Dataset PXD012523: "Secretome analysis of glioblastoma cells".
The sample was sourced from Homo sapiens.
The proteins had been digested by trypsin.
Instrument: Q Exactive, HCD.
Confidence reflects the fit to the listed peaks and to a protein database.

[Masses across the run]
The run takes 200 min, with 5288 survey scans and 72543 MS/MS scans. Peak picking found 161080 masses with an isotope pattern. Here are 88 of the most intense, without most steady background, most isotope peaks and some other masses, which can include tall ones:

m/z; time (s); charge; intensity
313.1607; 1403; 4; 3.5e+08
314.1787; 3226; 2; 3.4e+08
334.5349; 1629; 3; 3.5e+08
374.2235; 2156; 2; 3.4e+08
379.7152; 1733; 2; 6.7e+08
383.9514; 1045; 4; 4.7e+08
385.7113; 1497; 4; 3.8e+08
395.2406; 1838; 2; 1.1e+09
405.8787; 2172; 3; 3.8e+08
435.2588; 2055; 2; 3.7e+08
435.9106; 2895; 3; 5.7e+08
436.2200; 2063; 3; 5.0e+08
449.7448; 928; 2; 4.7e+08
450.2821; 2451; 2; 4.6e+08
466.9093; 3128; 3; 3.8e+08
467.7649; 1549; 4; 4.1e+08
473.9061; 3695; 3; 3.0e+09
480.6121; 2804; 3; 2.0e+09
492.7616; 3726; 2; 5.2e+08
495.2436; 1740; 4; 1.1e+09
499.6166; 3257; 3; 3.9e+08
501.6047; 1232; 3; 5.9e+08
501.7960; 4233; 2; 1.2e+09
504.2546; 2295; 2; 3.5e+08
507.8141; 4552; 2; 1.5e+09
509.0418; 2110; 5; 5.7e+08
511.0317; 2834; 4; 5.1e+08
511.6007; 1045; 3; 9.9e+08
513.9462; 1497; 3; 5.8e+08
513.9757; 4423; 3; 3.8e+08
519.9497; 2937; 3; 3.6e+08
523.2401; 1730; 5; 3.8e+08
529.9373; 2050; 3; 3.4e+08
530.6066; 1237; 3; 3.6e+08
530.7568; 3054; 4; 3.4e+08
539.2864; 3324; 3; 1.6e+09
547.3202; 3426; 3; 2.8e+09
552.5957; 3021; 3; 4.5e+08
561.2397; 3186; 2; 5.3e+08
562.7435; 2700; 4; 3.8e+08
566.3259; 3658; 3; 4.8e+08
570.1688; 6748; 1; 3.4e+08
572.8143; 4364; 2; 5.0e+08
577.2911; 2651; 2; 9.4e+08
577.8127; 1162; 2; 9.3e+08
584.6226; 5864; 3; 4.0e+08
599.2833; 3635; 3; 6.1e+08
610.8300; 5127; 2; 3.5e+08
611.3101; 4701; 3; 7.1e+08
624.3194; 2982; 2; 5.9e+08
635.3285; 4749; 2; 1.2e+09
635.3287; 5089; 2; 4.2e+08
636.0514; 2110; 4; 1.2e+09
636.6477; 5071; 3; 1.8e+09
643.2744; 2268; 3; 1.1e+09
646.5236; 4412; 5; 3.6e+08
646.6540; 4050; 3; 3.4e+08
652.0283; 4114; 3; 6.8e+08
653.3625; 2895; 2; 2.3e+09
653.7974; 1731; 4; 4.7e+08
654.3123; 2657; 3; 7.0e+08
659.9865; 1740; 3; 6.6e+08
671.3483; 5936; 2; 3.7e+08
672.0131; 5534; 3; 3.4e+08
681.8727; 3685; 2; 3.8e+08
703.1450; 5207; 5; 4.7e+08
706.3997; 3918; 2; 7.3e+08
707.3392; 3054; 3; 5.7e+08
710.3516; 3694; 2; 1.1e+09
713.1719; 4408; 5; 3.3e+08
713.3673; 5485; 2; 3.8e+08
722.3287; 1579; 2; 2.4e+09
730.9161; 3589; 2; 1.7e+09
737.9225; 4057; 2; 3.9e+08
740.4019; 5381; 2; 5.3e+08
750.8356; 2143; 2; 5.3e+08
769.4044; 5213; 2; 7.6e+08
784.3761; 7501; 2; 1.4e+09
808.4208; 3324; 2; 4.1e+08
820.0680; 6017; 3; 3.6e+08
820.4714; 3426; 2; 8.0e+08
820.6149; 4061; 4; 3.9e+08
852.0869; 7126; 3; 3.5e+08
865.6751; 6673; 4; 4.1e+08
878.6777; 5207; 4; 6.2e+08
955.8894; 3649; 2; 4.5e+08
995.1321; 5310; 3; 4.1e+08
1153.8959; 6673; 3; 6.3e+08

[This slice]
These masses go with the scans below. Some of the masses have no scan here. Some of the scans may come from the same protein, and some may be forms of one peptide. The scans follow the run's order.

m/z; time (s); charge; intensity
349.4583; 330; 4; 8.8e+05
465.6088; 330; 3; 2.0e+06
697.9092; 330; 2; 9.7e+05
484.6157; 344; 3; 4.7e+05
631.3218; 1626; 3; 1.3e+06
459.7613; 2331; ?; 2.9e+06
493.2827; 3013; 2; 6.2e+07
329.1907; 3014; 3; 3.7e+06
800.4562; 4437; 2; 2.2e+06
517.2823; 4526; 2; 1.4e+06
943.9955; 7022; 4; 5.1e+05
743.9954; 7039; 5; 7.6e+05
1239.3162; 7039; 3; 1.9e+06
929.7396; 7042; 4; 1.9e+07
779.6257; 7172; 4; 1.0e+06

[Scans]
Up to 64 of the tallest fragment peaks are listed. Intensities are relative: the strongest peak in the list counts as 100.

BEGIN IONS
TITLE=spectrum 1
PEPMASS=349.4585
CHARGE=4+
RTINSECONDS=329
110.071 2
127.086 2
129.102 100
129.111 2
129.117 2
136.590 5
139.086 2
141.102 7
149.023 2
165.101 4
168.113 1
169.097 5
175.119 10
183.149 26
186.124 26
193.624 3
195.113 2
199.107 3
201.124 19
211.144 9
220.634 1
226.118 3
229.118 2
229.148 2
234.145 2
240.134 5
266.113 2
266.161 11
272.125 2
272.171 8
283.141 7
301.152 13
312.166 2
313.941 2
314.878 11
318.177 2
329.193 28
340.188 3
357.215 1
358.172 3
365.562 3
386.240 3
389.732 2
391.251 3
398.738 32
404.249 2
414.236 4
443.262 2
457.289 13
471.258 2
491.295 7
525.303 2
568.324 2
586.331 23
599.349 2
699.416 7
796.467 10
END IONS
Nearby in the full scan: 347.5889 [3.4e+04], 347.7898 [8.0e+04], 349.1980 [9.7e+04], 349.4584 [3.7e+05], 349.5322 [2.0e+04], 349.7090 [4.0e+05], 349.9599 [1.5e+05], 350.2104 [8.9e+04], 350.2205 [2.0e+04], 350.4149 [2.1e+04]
Top candidate: GKDIGKPIEKGPR (confidence 0.99)
Protein: Endothelial differentiation-related factor 1 (EDF1, O60869)
Annotation: 175.119 [y1]; 272.171 [y2]; 136.590 [y2(2+)]; 329.193 [y3]; 165.101 [y3(2+)]; 457.289 [y4]; 229.148 [y4(2+)]; 586.331 [y5]; 699.416 [y6]; 796.467 [y7]; 398.738 [y7(2+)]; 266.161 [y7(3+)]; 491.295 [y9(2+)]; 365.562 [y10(3+)]; 186.124 [b2]; 301.152 [b3]; 414.236 [b4]; 471.258 [b5]; 599.349 [b6]; 312.166 [y3-NH3]; 220.634 [y4-NH3(2+)]; 568.324 [y5-H2O]; 389.732 [y7-H2O(2+)]; 168.113 [b2-H2O]; 169.097 [b2-NH3]; 283.141 [b3-H2O]; 199.107 [b4-NH3(2+)]; 525.303 [b10-NH3(2+)]; 386.240 [a4]; 443.262 [a5]; 183.149 [internal PI-CO]; 201.124 [internal DI-CO]; 211.144 [internal PI]; 229.118 [internal DI]; 340.188 [internal PIE]; 357.215 [internal KDI]

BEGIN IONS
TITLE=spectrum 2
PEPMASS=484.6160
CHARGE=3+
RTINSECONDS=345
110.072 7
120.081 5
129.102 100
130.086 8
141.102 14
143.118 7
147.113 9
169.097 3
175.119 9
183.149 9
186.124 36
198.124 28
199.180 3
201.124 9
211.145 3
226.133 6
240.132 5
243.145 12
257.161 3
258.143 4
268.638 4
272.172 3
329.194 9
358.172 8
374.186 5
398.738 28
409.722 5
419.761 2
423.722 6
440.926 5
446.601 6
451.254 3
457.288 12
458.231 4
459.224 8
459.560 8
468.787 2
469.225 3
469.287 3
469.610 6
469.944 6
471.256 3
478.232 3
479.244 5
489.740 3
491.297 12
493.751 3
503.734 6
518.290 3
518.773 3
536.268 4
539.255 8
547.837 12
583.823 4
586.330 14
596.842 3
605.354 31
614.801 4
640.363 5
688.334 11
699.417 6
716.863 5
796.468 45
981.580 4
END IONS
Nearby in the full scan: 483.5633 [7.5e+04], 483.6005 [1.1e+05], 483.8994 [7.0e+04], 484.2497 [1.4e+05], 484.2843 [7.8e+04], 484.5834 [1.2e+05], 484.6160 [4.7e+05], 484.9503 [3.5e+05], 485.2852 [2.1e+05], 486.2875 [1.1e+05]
Relative to scan 1, this peptide measures about 57.02 Da heavier. Recurring here: that scan's y2, y3, y4, y5, y6, y7, y7(2+) and y9(2+). Moved by the same mass: that scan's b2 to 243.145, b3 to 358.172, b4 to 471.256.
Top candidate: (+57.02)-GKDIGKPIEKGPR (confidence 0.60) or GK(+57.02)DIGKPIEKGPR (confidence 0.15)
Same sequence; the site is what is uncertain.
Protein: Endothelial differentiation-related factor 1 (EDF1, O60869), if the peptide is right
Annotation for the first candidate: 175.119 [y1]; 272.172 [y2]; 329.194 [y3]; 457.288 [y4]; 586.330 [y5]; 699.417 [y6]; 796.468 [y7]; 398.738 [y7(2+)]; 981.580 [y9]; 491.297 [y9(2+)]; 547.837 [y10(2+)]; 605.354 [y11(2+)]; 446.601 [y12(3+)]; 243.145 [b2]; 358.172 [b3]; 471.256 [b4]; 596.842 [y11-NH3(2+)]

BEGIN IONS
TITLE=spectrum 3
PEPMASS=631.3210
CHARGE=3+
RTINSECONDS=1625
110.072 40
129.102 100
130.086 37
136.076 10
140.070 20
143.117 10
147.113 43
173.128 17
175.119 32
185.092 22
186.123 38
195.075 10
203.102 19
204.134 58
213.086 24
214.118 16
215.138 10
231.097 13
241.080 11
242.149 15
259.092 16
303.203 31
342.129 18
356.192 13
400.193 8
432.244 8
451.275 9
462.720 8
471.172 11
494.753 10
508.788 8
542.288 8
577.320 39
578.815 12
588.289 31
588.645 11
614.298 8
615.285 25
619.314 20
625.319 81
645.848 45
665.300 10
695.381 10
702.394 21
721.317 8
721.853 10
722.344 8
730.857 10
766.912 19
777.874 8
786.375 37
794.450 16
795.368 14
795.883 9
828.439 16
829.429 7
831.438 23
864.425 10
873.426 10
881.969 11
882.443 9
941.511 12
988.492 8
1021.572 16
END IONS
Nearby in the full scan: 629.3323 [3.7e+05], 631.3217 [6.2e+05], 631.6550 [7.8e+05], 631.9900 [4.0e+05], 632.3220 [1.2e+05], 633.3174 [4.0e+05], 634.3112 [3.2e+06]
Top candidate: ETEELHHDRVTLEVGK (confidence 0.99)
Protein: Endothelial differentiation-related factor 1 (EDF1, O60869)
Annotation: 147.113 [y1]; 204.134 [y2]; 303.203 [y3]; 432.244 [y4]; 451.275 [y8(2+)]; 508.788 [y9(2+)]; 577.320 [y10(2+)]; 645.848 [y11(2+)]; 702.394 [y12(2+)]; 766.912 [y13(2+)]; 831.438 [y14(2+)]; 881.969 [y15(2+)]; 231.097 [b2]; 730.857 [b12(2+)]; 873.426 [b15(2+)]; 129.102 [y1-H2O]; 130.086 [y1-NH3]; 186.123 [y2-H2O]; 213.086 [b2-H2O]; 342.129 [b3-H2O]; 471.172 [b4-H2O]; 721.317 [b6-H2O]; 615.285 [b10-NH3(2+)]; 721.853 [b12-H2O(2+)]; 722.344 [b12-NH3(2+)]; 786.375 [b13-H2O(2+)]; 864.425 [b15-H2O(2+)]; 203.102 [a2]; 625.319 [precursor-H2O(3+)]; 215.138 [internal TL]; 241.080 [internal EE-H2O]; 259.092 [internal EE]; 110.072 [imm. H]

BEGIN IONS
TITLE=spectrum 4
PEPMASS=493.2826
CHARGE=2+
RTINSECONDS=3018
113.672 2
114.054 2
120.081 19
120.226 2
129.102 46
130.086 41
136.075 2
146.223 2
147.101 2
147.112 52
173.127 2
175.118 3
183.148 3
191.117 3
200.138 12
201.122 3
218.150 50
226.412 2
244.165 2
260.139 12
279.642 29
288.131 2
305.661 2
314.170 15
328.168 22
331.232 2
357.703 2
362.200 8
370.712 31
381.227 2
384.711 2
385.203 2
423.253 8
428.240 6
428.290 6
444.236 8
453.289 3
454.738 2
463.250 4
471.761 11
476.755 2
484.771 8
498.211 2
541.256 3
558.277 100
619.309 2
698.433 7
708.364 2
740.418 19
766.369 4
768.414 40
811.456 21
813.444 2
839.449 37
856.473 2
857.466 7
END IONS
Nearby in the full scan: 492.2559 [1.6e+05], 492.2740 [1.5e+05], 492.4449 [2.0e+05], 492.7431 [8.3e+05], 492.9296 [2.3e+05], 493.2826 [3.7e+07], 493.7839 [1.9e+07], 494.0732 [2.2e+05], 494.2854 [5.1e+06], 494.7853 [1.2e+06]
Top candidate: GRSAWPLAK (confidence 0.90)
Protein: Cyclic nucleotide-gated channel alpha-3 (CNGA3, Q16281)
Annotation: 147.112 [y1]; 218.150 [y2]; 331.232 [y3]; 428.290 [y4]; 558.277 [b5]; 279.642 [b5(2+)]; 328.168 [b6(2+)]; 768.414 [b7]; 384.711 [b7(2+)]; 839.449 [b8]; 129.102 [y1-H2O]; 130.086 [y1-NH3]; 200.138 [y2-H2O]; 201.122 [y2-NH3]; 541.256 [b5-NH3]; 740.418 [a7]; 811.456 [a8]; 484.771 [precursor-NH3(2+)]

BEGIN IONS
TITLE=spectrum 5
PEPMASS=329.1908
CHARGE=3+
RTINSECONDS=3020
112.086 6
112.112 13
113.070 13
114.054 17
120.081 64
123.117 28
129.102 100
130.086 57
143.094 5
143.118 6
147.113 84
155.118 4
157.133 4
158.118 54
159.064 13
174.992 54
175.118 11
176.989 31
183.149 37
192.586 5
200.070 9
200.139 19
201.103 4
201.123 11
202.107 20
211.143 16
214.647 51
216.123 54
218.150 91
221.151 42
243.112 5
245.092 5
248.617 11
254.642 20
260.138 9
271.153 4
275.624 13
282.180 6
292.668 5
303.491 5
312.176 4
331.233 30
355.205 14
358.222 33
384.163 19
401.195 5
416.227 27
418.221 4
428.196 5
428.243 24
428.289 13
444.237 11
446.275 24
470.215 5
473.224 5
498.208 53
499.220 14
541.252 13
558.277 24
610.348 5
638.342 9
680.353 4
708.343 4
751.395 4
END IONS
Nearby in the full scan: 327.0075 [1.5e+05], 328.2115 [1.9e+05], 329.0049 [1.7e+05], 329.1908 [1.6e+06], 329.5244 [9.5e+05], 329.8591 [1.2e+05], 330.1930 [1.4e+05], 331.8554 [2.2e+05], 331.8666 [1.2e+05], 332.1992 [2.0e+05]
Same neutral mass as scan 4, at another charge and at about the same time. Recurring here: that scan's b5, y1, y2, y3 and y4.
Top candidate: GRSAWPLAK (confidence 0.98)
Protein: Cyclic nucleotide-gated channel alpha-3 (CNGA3, Q16281)
Annotation: 147.113 [y1]; 218.150 [y2]; 331.233 [y3]; 428.289 [y4]; 214.647 [y4(2+)]; 558.277 [b5]; 129.102 [y1-H2O]; 130.086 [y1-NH3]; 200.139 [y2-H2O]; 201.123 [y2-NH3]; 541.252 [b5-NH3]; 282.180 [internal PLA]; 112.086 [imm. R-NH3]

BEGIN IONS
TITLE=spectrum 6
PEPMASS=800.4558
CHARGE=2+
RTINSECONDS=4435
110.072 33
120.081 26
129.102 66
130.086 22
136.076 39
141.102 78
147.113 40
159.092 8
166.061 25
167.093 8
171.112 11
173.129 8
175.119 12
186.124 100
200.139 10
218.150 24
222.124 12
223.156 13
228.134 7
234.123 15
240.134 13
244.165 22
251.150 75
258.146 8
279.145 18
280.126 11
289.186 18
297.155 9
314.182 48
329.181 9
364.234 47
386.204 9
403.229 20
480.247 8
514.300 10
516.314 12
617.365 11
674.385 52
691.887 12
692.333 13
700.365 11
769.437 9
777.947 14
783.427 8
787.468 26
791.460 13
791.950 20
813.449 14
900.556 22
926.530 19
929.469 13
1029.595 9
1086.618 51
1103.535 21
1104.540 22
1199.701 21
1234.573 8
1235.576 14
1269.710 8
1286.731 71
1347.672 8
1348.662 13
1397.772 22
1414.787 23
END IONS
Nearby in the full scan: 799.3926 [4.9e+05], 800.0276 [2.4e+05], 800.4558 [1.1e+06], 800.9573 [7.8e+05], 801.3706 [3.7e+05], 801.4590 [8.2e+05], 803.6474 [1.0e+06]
Top candidate: (+57.02)-KQSLGELIGTLNAAK (confidence 0.80) or K(+57.02)QSLGELIGTLNAAK (confidence 0.10)
Same sequence; the site is what is uncertain.
Protein: Triosephosphate isomerase (TPI1, P60174)
Annotation for the first candidate: 147.113 [y1]; 218.150 [y2]; 289.186 [y3]; 403.229 [y4]; 516.314 [y5]; 617.365 [y6]; 674.385 [y7]; 787.468 [y8]; 900.556 [y9]; 1029.595 [y10]; 1086.618 [y11]; 1199.701 [y12]; 1286.731 [y13]; 1414.787 [y14]; 186.124 [b1]; 314.182 [b2]; 514.300 [b4]; 700.365 [b6]; 813.449 [b7]; 926.530 [b8]; 691.887 [b13(2+)]; 129.102 [y1-H2O]; 130.086 [y1-NH3]; 200.139 [y2-H2O]; 386.204 [y4-NH3]; 329.181 [y7-NH3(2+)]; 1269.710 [y13-NH3]; 1397.772 [y14-NH3]; 297.155 [b2-NH3]; 791.460 [precursor-H2O(2+)]; 791.950 [precursor-NH3(2+)]; 171.112 [internal LG]; 228.134 [internal LN]; 240.134 [internal SLG-H2O]; 258.146 [internal SLG]

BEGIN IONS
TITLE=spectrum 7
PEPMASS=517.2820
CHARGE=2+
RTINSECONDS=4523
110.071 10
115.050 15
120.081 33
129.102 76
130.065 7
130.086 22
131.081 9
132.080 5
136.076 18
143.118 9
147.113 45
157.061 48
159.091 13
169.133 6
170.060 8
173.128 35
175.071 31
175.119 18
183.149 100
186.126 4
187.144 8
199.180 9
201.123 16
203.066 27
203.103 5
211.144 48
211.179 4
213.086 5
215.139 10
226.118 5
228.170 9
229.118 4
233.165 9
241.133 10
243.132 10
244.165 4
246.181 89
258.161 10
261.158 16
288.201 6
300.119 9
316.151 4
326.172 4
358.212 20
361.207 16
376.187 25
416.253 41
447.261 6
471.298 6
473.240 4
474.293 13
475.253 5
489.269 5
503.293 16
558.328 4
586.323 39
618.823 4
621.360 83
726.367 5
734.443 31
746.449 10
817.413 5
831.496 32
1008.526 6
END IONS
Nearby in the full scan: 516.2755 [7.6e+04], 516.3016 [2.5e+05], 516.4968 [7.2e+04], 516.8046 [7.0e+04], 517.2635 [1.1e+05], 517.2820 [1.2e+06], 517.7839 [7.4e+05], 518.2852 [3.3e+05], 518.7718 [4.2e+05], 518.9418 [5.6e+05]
Top candidate: SDPIFLDVK (confidence 0.99)
Protein: Cell adhesion molecule CEACAM20 (CEACAM20, Q6UY09)
Annotation: 147.113 [y1]; 246.181 [y2]; 361.207 [y3]; 474.293 [y4]; 621.360 [y5]; 734.443 [y6]; 831.496 [y7]; 416.253 [y7(2+)]; 203.066 [b2]; 300.119 [b3]; 129.102 [y1-H2O]; 130.086 [y1-NH3]; 228.170 [y2-H2O]; 175.071 [a2]; 326.172 [internal DPI]; 358.212 [internal PIF]; 376.187 [internal FLD]; 471.298 [internal PIFL]; 473.240 [internal DPIF]; 475.253 [internal FLDV]; 489.269 [internal IFLD]; 586.323 [internal PIFLD]; 120.081 [imm. F]

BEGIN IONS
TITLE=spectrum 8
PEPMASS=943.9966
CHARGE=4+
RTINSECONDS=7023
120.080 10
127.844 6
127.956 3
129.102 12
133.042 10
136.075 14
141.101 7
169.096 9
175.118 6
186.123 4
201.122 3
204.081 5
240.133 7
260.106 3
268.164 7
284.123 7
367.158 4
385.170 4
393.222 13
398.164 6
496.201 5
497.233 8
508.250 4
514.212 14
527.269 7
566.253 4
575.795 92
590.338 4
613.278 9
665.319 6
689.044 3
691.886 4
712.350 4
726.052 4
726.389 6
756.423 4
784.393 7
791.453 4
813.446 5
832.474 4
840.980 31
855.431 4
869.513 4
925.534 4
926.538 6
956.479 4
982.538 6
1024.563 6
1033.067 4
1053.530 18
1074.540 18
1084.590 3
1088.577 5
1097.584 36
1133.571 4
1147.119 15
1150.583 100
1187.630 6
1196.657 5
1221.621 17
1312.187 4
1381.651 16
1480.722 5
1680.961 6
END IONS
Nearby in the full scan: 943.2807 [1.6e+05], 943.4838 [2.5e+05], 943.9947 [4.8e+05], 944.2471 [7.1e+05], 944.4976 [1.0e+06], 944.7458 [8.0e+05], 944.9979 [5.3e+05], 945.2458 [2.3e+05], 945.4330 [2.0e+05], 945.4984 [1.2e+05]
Top candidate: none found

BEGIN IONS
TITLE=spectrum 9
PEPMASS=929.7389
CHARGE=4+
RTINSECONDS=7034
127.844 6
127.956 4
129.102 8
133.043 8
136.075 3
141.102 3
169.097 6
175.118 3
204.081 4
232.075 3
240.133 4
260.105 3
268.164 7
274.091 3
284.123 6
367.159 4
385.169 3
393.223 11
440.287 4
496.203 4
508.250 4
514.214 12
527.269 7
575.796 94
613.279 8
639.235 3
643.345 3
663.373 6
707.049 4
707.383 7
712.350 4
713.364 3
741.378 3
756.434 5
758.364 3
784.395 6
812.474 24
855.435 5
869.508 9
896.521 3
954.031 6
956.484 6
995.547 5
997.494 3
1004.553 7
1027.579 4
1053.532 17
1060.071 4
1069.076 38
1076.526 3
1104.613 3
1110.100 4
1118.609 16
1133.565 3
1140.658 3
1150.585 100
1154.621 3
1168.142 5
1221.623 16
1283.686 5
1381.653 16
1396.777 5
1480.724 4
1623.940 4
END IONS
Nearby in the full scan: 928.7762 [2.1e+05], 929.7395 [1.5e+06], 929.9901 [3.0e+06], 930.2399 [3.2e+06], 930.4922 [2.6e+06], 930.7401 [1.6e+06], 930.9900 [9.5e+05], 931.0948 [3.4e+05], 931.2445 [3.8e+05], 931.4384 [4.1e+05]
Top candidate: KQSLGELIGTLNAAKVPADTEVVC(+57.02)APPTAYIDFAR (confidence 0.99)
Protein: Triosephosphate isomerase (TPI1, P60174)
Annotation: 175.118 [y1]; 393.223 [y3]; 508.250 [y4]; 784.395 [y6]; 855.435 [y7]; 956.484 [y8]; 1053.532 [y9]; 527.269 [y9(2+)]; 1150.585 [y10]; 575.796 [y10(2+)]; 1221.623 [y11]; 1381.653 [y12]; 1480.724 [y13]; 643.345 [b6]; 869.508 [b8]; 1027.579 [b10]; 1140.658 [b11]; 663.373 [b13(2+)]; 1396.777 [b14]; 1623.940 [b16]; 812.474 [b16(2+)]; 896.521 [b18(2+)]; 954.031 [b19(2+)]; 1004.553 [b20(2+)]; 1069.076 [b21(2+)]; 1118.609 [b22(2+)]; 1168.142 [b23(2+)]; 1283.686 [b25(2+)]; 1133.565 [y10-NH3]; 240.133 [b2-NH3]; 995.547 [b20-H2O(2+)]; 1060.071 [b21-H2O(2+)]; 1110.100 [b22-NH3(2+)]; 141.102 [internal PA-CO]; 169.097 [internal PA]; 204.081 [internal C(+57.02)A-CO]; 232.075 [internal C(+57.02)A]; 260.105 [internal VC(+57.02)]; 268.164 [internal VPA]; 284.123 [internal PAD]; 385.169 [internal PADT]; 514.214 [internal PADTE]; 613.279 [internal PADTEV]; 133.043 [imm. C(cam)]; 136.075 [imm. Y]

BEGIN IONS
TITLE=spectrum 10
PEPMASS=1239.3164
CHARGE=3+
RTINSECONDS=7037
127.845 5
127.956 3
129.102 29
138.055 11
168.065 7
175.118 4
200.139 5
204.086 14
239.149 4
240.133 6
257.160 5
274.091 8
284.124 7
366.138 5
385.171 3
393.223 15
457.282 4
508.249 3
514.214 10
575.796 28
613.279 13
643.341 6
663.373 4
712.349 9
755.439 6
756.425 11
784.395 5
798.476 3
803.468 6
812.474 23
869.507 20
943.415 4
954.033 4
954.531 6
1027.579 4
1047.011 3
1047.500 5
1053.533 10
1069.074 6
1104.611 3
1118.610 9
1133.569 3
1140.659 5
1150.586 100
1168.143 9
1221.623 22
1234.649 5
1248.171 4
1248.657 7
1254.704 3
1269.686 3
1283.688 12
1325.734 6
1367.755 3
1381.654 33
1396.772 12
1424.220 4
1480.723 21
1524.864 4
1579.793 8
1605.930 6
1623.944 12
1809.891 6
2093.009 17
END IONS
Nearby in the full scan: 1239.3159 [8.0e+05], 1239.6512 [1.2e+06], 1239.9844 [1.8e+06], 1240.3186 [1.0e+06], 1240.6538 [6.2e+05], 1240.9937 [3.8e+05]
The same neutral mass as scan 9, in a different charge state and at about the same time. Recurring here: scan 9's y4, y6, y9, y10, y10(2+), y11, y12 and y13.
Top candidate: KQSLGELIGTLNAAKVPADTEVVC(+57.02)APPTAYIDFAR (confidence 0.99)
Protein: Triosephosphate isomerase (TPI1, P60174)
Annotation: 175.118 [y1]; 393.223 [y3]; 508.249 [y4]; 784.395 [y6]; 1053.533 [y9]; 1150.586 [y10]; 575.796 [y10(2+)]; 1221.623 [y11]; 1381.654 [y12]; 1480.723 [y13]; 1579.793 [y14]; 1809.891 [y16]; 2093.009 [y19]; 1047.011 [y19(2+)]; 1424.220 [y27(2+)]; 257.160 [b2]; 457.282 [b4]; 643.341 [b6]; 756.425 [b7]; 869.507 [b8]; 1027.579 [b10]; 1140.659 [b11]; 1254.704 [b12]; 1325.734 [b13]; 663.373 [b13(2+)]; 1396.772 [b14]; 1524.864 [b15]; 1623.944 [b16]; 812.474 [b16(2+)]; 954.033 [b19(2+)]; 1069.074 [b21(2+)]; 1118.610 [b22(2+)]; 1168.143 [b23(2+)]; 1248.171 [b24(2+)]; 1283.688 [b25(2+)]; 1133.569 [y10-NH3]; 239.149 [b2-H2O]; 240.133 [b2-NH3]; 1605.930 [b16-H2O]; 803.468 [b16-H2O(2+)]; 200.139 [internal AK]; 284.124 [internal PAD]; 385.171 [internal PADT]; 514.214 [internal PADTE]; 613.279 [internal PADTEV]; 954.531 [b19(2+) isotope]

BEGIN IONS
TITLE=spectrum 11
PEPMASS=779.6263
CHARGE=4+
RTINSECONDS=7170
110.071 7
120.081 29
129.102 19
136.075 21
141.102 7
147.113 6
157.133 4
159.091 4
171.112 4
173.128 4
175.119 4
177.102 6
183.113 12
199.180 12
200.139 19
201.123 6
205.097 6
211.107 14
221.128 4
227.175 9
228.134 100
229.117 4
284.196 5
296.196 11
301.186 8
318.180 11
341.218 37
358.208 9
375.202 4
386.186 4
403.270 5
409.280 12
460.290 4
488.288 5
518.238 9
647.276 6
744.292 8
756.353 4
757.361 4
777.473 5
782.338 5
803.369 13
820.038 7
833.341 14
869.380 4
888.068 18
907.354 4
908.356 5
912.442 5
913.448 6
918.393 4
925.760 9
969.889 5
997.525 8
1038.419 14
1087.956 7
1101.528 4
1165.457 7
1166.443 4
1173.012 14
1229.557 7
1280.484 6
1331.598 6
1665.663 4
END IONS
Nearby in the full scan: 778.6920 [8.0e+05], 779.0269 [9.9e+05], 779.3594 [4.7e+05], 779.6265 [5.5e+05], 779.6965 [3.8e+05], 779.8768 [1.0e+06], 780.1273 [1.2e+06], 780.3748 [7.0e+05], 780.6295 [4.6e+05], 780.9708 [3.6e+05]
Top candidate: INLLGFLGLVHC(+57.02)LPC(+57.02)KDSC(+57.02)DGVEC(+57.02)GPGK (confidence 0.99)
Protein: Follistatin-related protein 3 (FSTL3, O95633)
Annotation: 147.113 [y1]; 301.186 [y3]; 358.208 [y4]; 518.238 [y5]; 647.276 [y6]; 803.369 [y8]; 918.393 [y9]; 1165.457 [y11]; 1280.484 [y12]; 1665.663 [y15]; 833.341 [y15(2+)]; 969.889 [y17(2+)]; 1038.419 [y18(2+)]; 1087.956 [y19(2+)]; 1173.012 [y21(2+)]; 782.338 [y21(3+)]; 1229.557 [y22(2+)]; 820.038 [y22(3+)]; 1331.598 [y24(2+)]; 888.068 [y24(3+)]; 925.760 [y25(3+)]; 228.134 [b2]; 341.218 [b3]; 129.102 [y1-H2O]; 211.107 [b2-NH3]; 200.139 [a2]; 171.112 [internal LG]; 177.102 [internal GF-CO]; 199.180 [internal LL-CO]; 201.123 [internal VE-CO]; 205.097 [internal GF]; 227.175 [internal LL]; 229.117 [internal VE]; 284.196 [internal LLG]; 318.180 [internal LGF]; 375.202 [internal GFLG]; 386.186 [internal PC(+57.02)K]; 110.071 [imm. H]; 120.081 [imm. F]

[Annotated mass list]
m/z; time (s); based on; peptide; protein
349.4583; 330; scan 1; GKDIGKPIEKGPR; EDF1
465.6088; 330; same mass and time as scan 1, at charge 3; GKDIGKPIEKGPR; EDF1
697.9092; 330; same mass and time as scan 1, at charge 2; GKDIGKPIEKGPR; EDF1
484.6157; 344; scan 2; (+57.02)-GKDIGKPIEKGPR (uncertain); EDF1, if the peptide is right
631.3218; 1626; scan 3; ETEELHHDRVTLEVGK; EDF1
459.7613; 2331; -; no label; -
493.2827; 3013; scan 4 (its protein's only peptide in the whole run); GRSAWPLAK; CNGA3 (rests on one peptide)
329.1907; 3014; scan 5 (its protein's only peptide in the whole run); GRSAWPLAK; CNGA3 (rests on one peptide)
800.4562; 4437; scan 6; (+57.02)-KQSLGELIGTLNAAK (site uncertain); TPI1
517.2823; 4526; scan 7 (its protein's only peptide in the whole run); SDPIFLDVK; CEACAM20 (rests on one peptide)
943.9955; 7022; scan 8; no label; -
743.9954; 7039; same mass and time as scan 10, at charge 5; KQSLGELIGTLNAAKVPADTEVVC(+57.02)APPTAYIDFAR; TPI1
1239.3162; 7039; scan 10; KQSLGELIGTLNAAKVPADTEVVC(+57.02)APPTAYIDFAR; TPI1
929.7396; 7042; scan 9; KQSLGELIGTLNAAKVPADTEVVC(+57.02)APPTAYIDFAR; TPI1
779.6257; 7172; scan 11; INLLGFLGLVHC(+57.02)LPC(+57.02)KDSC(+57.02)DGVEC(+57.02)GPGK; FSTL3

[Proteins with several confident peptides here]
- Scans 1 and 3: 2 peptides of Endothelial differentiation-related factor 1 (EDF1, O60869). These scans cover residues 64-79 and 134-146 of its 148 residues. Scan 2 may belong here too.
- Scans 6, 9 and 10: 2 peptides of Triosephosphate isomerase (TPI1, P60174). These scans cover residues 19-53 of its 249 residues.